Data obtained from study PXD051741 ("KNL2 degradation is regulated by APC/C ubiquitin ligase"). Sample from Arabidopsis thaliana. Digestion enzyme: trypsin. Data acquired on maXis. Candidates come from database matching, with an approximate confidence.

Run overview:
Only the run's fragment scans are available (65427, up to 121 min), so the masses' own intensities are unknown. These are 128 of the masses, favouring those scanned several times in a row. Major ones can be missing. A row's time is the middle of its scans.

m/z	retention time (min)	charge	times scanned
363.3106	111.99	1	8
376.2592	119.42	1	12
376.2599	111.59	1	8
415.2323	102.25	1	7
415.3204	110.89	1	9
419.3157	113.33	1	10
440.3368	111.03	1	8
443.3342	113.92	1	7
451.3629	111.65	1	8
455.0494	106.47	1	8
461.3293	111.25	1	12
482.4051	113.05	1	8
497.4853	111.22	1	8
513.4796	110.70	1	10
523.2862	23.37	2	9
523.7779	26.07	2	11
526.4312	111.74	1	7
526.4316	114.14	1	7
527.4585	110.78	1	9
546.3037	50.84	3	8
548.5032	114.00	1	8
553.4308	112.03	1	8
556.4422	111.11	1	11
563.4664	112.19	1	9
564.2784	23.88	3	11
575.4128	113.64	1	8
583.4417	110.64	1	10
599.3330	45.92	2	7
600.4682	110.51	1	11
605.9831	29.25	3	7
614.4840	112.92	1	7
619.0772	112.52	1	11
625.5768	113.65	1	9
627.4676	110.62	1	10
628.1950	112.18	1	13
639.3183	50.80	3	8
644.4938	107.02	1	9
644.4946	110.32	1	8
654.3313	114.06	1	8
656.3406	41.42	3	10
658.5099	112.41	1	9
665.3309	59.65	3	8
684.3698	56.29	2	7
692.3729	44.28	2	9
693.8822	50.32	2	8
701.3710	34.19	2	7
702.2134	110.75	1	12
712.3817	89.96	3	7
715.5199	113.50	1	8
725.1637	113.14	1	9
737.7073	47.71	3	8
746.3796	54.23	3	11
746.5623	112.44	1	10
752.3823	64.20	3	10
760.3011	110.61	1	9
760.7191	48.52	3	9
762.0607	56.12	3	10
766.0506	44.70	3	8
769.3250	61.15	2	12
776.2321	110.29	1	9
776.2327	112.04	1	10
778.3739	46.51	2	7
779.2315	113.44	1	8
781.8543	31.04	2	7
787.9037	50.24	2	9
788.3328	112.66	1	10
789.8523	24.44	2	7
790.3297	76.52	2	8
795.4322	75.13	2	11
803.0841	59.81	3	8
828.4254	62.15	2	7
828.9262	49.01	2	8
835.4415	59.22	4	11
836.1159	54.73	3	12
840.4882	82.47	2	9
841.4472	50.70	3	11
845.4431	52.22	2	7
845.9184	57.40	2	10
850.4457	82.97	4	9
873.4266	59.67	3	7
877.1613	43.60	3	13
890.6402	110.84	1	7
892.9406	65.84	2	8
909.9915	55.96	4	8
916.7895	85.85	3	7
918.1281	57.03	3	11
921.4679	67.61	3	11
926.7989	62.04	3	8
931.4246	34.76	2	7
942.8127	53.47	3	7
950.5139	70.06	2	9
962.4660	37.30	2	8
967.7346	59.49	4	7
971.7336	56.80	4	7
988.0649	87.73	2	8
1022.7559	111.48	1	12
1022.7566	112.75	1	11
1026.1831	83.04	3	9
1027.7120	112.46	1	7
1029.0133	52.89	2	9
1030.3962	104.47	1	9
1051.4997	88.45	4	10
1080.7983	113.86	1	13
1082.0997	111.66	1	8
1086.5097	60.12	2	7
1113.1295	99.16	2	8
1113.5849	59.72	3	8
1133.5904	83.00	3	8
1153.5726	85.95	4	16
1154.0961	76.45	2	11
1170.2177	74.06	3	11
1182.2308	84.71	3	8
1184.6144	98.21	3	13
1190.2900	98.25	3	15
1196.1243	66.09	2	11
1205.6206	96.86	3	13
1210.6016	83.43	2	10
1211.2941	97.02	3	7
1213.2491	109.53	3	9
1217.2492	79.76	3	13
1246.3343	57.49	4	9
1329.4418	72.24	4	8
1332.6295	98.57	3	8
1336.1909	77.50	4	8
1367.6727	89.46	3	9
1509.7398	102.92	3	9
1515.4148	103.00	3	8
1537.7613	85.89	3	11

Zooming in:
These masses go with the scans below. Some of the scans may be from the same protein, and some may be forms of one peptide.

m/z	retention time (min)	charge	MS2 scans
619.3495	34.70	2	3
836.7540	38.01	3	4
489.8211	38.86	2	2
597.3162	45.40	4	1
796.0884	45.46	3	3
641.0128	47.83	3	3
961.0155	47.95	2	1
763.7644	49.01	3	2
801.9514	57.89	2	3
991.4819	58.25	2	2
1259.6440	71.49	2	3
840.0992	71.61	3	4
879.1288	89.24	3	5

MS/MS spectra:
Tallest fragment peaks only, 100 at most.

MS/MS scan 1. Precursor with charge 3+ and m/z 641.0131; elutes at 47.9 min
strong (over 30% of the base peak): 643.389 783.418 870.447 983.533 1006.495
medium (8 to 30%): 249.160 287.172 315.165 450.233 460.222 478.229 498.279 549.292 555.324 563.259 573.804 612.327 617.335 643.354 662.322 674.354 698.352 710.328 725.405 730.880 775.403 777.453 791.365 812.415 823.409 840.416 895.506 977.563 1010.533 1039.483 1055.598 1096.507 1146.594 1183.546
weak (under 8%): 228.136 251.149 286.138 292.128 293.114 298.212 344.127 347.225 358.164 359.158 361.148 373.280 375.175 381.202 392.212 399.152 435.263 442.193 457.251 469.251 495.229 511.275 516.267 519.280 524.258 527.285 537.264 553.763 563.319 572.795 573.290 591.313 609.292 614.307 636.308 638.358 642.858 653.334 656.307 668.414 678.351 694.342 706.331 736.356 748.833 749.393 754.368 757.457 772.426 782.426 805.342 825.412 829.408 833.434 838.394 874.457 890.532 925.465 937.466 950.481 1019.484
Fragment matches: b3 298.212; internal GTGV 315.165; y3 347.225; y7++ 392.212; y5 555.324; y10++ 573.804; y17+++ 617.335; y14++ 730.880; y7 783.418; y15++ 812.415; y8 870.447; y9 983.533; y10 1146.594
Interpretation: ALIYGTGVYLSPMHASLK, probable, 90%

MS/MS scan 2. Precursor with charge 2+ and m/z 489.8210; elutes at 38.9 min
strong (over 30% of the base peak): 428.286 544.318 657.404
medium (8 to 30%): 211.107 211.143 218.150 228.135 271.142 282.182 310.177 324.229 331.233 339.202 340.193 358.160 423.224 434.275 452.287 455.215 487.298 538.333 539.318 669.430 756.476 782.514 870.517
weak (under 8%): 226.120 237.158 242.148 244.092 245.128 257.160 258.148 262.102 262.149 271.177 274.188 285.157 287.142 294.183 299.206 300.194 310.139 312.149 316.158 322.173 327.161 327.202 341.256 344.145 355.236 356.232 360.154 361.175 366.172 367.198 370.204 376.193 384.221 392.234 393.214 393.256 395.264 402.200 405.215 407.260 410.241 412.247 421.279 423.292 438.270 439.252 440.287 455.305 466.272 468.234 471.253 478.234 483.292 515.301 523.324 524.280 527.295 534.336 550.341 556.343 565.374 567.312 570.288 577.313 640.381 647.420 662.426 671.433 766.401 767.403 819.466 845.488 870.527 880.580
Fragment matches: y2 218.150; internal PLA 282.182; internal PIL 324.229; y3 331.233; internal LQP 339.202; internal ILQ 355.236; internal QPLA 410.241; b4 423.292; y4 428.286; y8++ 440.287; internal PILQ 452.287; b5-NH3 534.336; y5-NH3 539.318; y5 556.343; internal PILQPL 662.426; y6 669.430; y7 782.514
Interpretation: VPILQPLAK, secure, 99%

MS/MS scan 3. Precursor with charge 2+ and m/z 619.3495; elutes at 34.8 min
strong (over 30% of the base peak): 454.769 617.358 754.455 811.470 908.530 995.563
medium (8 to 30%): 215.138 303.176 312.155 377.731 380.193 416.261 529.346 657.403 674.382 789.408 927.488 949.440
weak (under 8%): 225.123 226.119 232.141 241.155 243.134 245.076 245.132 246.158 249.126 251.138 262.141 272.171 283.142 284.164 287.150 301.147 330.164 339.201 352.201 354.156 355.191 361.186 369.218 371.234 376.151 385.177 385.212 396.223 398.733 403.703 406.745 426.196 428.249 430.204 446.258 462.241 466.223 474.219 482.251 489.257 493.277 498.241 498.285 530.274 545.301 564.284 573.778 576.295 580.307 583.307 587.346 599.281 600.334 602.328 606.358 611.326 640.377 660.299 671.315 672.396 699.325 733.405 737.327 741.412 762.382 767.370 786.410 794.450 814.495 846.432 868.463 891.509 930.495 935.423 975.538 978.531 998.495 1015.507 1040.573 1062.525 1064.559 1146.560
Fragment matches: a2 215.138; b2-H2O 225.123; internal PQ 226.119; b2 243.134; y2 303.176; b3-H2O 312.155; b3 330.164; internal PQI 339.201; y6-NH3++ 369.218; y6++ 377.731; internal PGPQ 380.193; internal GPQI 396.223; y3 416.261; y8-NH3++ 446.258; y8++ 454.769; b5-H2O 466.223; internal PGPQI 493.277; y9++ 498.285; y4 529.346; internal PGPQII 606.358; y5-NH3 640.377; y5 657.403; y6 754.455; y7-NH3 794.450; y7 811.470; y8-NH3 891.509; y8 908.530; y9-NH3 978.531; y9 995.563
Interpretation: EISPGPQIIQR, secure, 99%

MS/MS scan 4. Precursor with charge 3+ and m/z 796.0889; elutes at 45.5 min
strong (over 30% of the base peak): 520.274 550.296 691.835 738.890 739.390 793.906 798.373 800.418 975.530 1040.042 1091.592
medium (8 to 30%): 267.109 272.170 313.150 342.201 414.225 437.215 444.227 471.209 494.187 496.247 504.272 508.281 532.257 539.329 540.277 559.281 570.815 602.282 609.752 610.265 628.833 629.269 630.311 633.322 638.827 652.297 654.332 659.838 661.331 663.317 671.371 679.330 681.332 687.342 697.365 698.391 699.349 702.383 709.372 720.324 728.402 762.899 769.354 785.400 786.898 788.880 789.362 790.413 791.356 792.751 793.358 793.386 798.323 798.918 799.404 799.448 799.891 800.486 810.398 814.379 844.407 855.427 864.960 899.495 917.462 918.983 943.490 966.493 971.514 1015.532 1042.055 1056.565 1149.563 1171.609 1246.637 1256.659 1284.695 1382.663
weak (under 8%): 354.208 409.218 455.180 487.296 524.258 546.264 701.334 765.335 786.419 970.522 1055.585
Fragment matches: a4 409.218; b4 437.215; y4-H2O 444.227; b5 550.296; y5 559.281; b10++ 570.815; b6 697.365; y19+++ 739.390; p-NH3+++ 790.413; b14-H2O++ 798.918; b15++ 864.960; y16++ 918.983; b9-H2O 966.493; y17++ 975.530; y18++ 1040.042; y11 1246.637
Interpretation: VAHEIFSSLRPYTLNVPEASR, probable, 90%

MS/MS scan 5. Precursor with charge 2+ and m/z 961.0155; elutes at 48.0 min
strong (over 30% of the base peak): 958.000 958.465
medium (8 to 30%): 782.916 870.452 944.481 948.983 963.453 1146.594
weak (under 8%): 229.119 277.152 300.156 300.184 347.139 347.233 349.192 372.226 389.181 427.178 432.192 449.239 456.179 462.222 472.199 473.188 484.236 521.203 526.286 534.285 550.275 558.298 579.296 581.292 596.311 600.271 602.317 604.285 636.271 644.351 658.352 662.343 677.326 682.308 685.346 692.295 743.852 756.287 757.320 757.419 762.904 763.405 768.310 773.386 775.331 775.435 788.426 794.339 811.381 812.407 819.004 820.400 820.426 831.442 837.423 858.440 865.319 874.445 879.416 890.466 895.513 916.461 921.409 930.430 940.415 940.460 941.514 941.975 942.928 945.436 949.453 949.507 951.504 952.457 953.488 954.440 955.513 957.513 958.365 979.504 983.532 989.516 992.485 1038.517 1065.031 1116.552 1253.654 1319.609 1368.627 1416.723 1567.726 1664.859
The same neutral mass as scan 1, in a different charge state and at about the same time. Shared peaks include that scan's y3, y8, y9, y10 and y15++.
Fragment matches: y3 347.233; b7-H2O 658.352; b8-H2O 757.419; b8 775.435; y15++ 812.407; y8 870.452; y9 983.532; y10 1146.594
Interpretation: ALIYGTGVYLSPMHASLK, probable, 90%

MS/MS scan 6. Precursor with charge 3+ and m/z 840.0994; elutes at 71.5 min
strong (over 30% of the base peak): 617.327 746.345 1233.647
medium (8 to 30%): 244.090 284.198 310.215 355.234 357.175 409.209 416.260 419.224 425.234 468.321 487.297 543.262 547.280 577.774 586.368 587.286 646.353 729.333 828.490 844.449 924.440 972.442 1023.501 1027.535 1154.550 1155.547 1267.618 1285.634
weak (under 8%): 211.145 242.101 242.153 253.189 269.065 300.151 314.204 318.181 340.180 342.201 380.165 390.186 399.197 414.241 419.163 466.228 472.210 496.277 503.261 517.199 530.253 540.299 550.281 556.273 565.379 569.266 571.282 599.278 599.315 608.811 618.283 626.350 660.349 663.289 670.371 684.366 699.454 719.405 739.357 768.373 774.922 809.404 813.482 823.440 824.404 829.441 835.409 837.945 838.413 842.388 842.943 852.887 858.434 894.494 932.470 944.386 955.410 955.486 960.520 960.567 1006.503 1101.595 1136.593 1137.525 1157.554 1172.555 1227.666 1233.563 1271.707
Fragment matches: internal LP 211.145; b2 244.090; internal LSL 314.204; y3 318.181; b3 357.175; y4 419.224; internal LQNF 503.261; y5-NH3 530.253; internal PELSL 540.299; y5 547.280; a5 571.282; b5 599.278; y11-NH3++ 608.811; y11++ 617.327; y6 646.353; b6 746.345; y7 809.404; y15-H2O++ 829.441; y8 924.440; b8-NH3 955.410; y17++ 960.520; b8 972.442; y9 1023.501; y10 1136.593; b10-H2O 1154.550; b10-H2O iso1 1155.547; b10 1172.555; y11 1233.647; b11-H2O 1267.618; b11 1285.634
Interpretation: NELQNFPELSLPLVDYVQTGNK, secure, 99%

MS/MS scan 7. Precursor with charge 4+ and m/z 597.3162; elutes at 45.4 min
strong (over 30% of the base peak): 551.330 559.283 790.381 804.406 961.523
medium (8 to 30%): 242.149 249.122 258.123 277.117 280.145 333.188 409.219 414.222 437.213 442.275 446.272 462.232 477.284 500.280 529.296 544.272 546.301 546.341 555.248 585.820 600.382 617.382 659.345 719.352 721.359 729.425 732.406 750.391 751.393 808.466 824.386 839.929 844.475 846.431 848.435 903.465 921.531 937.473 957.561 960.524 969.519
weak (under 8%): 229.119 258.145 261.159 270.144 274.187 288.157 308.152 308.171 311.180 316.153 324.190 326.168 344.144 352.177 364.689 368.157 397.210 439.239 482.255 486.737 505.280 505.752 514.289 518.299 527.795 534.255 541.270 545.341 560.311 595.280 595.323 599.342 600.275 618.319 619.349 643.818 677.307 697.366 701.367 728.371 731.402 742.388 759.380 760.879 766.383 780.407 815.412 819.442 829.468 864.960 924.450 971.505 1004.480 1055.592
Same neutral mass as scan 4, at another charge and at about the same time. The peaks in common include scan 4's b4, b6, b15++ and y5.
Fragment matches: y5++ 280.145; b3 308.171; y3 333.188; a4 409.219; b4 437.213; y4 462.232; y5-H2O 541.270; y5 559.283; b6 697.366; b13-H2O++ 742.388; b13++ 751.393; b7-H2O 766.383; b15++ 864.960
Interpretation: VAHEIFSSLRPYTLNVPEASR, probable, 90%
Probable co-eluting peptide: SSLLMVYYSK/2 at m/z 595.81, with b3 288.157; y3 397.210; y6 790.381; y7 903.465

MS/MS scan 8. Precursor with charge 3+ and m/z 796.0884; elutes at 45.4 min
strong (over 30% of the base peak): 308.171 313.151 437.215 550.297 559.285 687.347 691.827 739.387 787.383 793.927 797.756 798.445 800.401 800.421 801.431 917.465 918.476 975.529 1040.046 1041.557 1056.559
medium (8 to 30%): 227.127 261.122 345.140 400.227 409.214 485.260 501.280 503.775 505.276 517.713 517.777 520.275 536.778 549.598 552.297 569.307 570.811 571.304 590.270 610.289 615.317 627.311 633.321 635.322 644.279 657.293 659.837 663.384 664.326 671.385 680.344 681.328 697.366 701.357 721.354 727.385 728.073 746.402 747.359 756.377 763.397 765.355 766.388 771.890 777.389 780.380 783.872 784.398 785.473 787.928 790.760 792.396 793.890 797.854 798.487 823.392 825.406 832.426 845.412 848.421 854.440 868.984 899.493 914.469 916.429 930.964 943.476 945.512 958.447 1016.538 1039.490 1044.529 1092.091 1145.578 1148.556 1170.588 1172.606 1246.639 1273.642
The same precursor as scan 4 and at about the same time. Shared peaks include scan 4's b5, b6, b10++, y5, y11, y17++, y18++ and y19+++.
Fragment matches: b3 308.171; b4 437.215; b5 550.297; y5 559.285; b10++ 570.811; y11-NH3++ 615.317; b6 697.366; y19+++ 739.387; b7-H2O 766.388; b7 784.398; y17++ 975.529; y18++ 1040.046; y11 1246.639
Interpretation: VAHEIFSSLRPYTLNVPEASR, probable, 90%

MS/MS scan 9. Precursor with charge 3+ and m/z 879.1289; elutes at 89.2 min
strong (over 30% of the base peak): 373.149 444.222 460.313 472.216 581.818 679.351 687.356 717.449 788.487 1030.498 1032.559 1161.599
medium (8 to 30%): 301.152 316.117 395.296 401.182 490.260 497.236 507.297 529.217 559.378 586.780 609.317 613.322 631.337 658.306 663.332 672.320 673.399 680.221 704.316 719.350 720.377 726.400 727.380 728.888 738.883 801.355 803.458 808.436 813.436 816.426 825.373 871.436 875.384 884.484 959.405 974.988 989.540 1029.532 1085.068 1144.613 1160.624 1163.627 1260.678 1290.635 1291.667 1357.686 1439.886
Fragment matches: internal DEA 316.117; y4 460.313; y5 559.378; b6 613.322; y7 717.449; b7 726.400; y8 788.487; b8 813.436; b9 884.484; b10-H2O 1029.532; y10 1032.559; b11 1160.624; y11 1161.599; y12 1260.678; b13-H2O 1357.686
Interpretation: LPTVDSISAYLQSVEDEASAVLISK, secure, 99%

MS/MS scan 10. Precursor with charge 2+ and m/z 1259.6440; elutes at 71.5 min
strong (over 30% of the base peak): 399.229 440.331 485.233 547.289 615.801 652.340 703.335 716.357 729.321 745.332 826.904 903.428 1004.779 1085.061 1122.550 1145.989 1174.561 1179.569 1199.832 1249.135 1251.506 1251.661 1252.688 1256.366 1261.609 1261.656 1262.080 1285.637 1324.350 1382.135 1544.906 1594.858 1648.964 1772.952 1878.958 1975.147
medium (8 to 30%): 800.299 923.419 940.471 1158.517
Fragment matches: b4 485.233; y5 547.289; b6-NH3 729.321; b11 1285.637; b14 1594.858; y16 1772.952
Interpretation: NELQNFPELSLPLVDYVQTGNK, uncertain, 60%

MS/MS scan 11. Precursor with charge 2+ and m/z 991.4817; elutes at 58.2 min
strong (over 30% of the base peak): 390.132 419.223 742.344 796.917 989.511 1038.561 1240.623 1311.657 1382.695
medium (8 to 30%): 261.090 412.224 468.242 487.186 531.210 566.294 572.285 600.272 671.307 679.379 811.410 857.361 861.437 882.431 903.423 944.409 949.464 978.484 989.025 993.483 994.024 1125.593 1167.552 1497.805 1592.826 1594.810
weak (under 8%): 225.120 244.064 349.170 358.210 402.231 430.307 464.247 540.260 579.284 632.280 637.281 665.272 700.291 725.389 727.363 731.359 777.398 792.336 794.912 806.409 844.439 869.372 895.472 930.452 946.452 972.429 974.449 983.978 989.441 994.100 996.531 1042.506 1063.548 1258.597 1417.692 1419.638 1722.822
Fragment matches: b2 261.090; b3 390.132; y4 419.223; internal PIAAD 468.242; b4 487.186; y5 566.294; b5 600.272; b6 671.307; y6 679.379; b7 742.344; y15++ 796.917; b8 857.361; y16++ 861.437; b9 944.409; y9 1038.561; y10 1125.593; y11 1240.623; y12 1311.657; y13 1382.695; y15 1592.826
Interpretation: MEEPIAADSPYVLFSANK, secure, 99%

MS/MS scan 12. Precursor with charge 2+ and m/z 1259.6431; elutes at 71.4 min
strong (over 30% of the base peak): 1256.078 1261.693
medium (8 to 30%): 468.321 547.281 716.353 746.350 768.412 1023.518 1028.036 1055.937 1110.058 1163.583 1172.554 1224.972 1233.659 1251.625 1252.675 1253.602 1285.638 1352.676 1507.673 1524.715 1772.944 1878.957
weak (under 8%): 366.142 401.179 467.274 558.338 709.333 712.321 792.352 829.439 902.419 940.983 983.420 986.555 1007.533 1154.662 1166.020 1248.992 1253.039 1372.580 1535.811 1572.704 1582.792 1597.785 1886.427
The same neutral mass as scan 6, at another charge and at about the same time. The peaks in common include scan 6's b6, b10, b11, y5, y9 and y11.
Fragment matches: y5 547.281; b6 746.350; y15-H2O++ 829.439; y9 1023.518; b10 1172.554; y11 1233.659; b11 1285.638; y16 1772.944
Interpretation: NELQNFPELSLPLVDYVQTGNK, uncertain, 60%

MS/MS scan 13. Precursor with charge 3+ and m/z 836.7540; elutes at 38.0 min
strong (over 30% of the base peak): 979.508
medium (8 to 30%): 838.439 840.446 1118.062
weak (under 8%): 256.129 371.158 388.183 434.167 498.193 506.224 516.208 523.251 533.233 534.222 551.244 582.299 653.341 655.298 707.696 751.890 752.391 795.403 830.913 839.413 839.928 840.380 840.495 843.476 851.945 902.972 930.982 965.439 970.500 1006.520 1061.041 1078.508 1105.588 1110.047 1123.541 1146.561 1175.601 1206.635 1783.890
Fragment matches: b3-H2O 256.129; b4-NH3 371.158; b4 388.183; a5 523.251; b5-H2O 533.233; b5-NH3 534.222; b5 551.244; y10++ 582.299; y13++ 751.890; y13++ iso1 752.391; y14++ 795.403; y15++ 851.945; y17++ 930.982; y18-H2O++ 970.500; y18++ 979.508; y19++ 1061.041; y20++ 1118.062; y10-NH3 1146.561
Interpretation: SSVNYPGTLSPLEPNRPSPQPDR, probable, 90%

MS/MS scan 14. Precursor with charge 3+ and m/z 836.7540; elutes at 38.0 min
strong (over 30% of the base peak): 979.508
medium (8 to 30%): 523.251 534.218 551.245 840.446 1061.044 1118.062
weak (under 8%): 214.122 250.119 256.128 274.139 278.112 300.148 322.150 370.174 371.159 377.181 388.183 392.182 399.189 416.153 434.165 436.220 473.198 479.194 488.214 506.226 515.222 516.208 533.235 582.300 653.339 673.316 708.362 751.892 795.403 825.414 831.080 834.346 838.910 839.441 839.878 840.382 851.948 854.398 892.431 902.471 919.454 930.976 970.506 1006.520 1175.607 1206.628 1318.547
Same precursor as scan 13 and at about the same time. Recurring here: scan 13's y10++, y13++, y14++, y15++, y17++, y18++, y19++ and y20++.
Fragment matches: internal NY-CO 250.119; b3-H2O 256.128; b3 274.139; internal NY 278.112; b4-H2O 370.174; b4-NH3 371.159; internal VNY 377.181; b4 388.183; a5 523.251; b5-H2O 533.235; b5-NH3 534.218; b5 551.245; y10++ 582.300; y13++ 751.892; y14++ 795.403; p-NH3+++ 831.080; y15++ 851.948; y16++ 902.471; b9 919.454; y17++ 930.976; y18-H2O++ 970.506; y18++ 979.508; y19++ 1061.044; y20++ 1118.062
Interpretation: SSVNYPGTLSPLEPNRPSPQPDR, probable, 90%

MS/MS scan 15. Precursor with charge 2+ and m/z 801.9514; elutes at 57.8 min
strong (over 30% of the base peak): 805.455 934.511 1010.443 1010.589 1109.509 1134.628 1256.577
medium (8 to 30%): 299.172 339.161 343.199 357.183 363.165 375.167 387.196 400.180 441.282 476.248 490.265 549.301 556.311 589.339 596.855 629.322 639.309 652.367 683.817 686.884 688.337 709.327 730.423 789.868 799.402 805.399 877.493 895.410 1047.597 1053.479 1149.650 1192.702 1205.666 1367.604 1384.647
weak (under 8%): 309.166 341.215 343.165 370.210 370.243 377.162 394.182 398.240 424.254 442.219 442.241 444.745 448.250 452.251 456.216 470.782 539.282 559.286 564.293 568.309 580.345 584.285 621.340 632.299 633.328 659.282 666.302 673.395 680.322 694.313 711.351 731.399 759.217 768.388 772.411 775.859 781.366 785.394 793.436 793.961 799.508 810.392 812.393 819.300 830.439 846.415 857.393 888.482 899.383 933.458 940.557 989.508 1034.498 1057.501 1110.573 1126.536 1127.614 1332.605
Fragment matches: b3 299.172; a4 370.243; b4 398.240; b5-NH3 452.251; b6-NH3 539.282; b6 556.311; b7-NH3 652.367; y7 673.395; y8 730.423; p-NH3++ 793.436; y9 877.493; y10 934.511; y11 1047.597; y12 1134.628; y13 1205.666
Interpretation: LANVASLGFGAIVSAGR, secure, 99%

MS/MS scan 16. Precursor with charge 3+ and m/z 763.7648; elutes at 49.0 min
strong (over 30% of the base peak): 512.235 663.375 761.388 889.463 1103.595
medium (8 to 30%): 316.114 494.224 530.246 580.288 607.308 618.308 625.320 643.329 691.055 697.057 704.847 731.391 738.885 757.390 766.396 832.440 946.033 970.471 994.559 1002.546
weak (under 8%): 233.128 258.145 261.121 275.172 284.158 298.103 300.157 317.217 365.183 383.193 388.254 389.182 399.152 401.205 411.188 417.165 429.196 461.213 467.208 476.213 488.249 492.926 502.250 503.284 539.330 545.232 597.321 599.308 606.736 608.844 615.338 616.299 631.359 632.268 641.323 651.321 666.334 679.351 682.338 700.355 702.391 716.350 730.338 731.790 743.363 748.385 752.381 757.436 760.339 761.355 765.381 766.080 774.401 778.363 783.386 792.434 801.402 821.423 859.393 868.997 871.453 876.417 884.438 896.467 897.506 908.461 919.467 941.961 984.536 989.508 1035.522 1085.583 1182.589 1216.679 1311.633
Fragment matches: b3-H2O 284.158; y19+++ 663.375; y20+++ 697.057; y7 757.436; y16++ 868.997; y17++ 897.506; y18++ 946.033; y19++ 994.559
Interpretation: LSTPPGPPVFNTPVKPAAVPFR, probable, 90%

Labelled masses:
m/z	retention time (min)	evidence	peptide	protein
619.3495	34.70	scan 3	EISPGPQIIQR	SEC23A
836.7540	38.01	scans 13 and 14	SSVNYPGTLSPLEPNRPSPQPDR	a variant or close relative of SEC23A
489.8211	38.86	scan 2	VPILQPLAK	SEC23A
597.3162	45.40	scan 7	VAHEIFSSLRPYTLNVPEASR	SEC23A
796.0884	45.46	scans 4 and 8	VAHEIFSSLRPYTLNVPEASR	SEC23A
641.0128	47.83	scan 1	ALIYGTGVYLSPMHASLK	SEC23A
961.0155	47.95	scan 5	ALIYGTGVYLSPMHASLK	SEC23A
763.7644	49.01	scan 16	LSTPPGPPVFNTPVKPAAVPFR	SEC23A
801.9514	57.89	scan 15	LANVASLGFGAIVSAGR	SEC23A
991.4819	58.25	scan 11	MEEPIAADSPYVLFSANK	SEC23A
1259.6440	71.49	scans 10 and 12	NELQNFPELSLPLVDYVQTGNK (uncertain)	SEC23A, if the peptide is right
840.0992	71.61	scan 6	NELQNFPELSLPLVDYVQTGNK	SEC23A
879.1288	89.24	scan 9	LPTVDSISAYLQSVEDEASAVLISK	SEC23A

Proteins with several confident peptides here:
- Scans 1, 2, 3, 4, 5, 6, 7, 8, 9, 11, 13, 14, 15 and 16: 10 peptides of Protein transport protein SEC23 A (SEC23A, Q84WV4) or of its close relatives. Scans 10 and 12 may belong here too.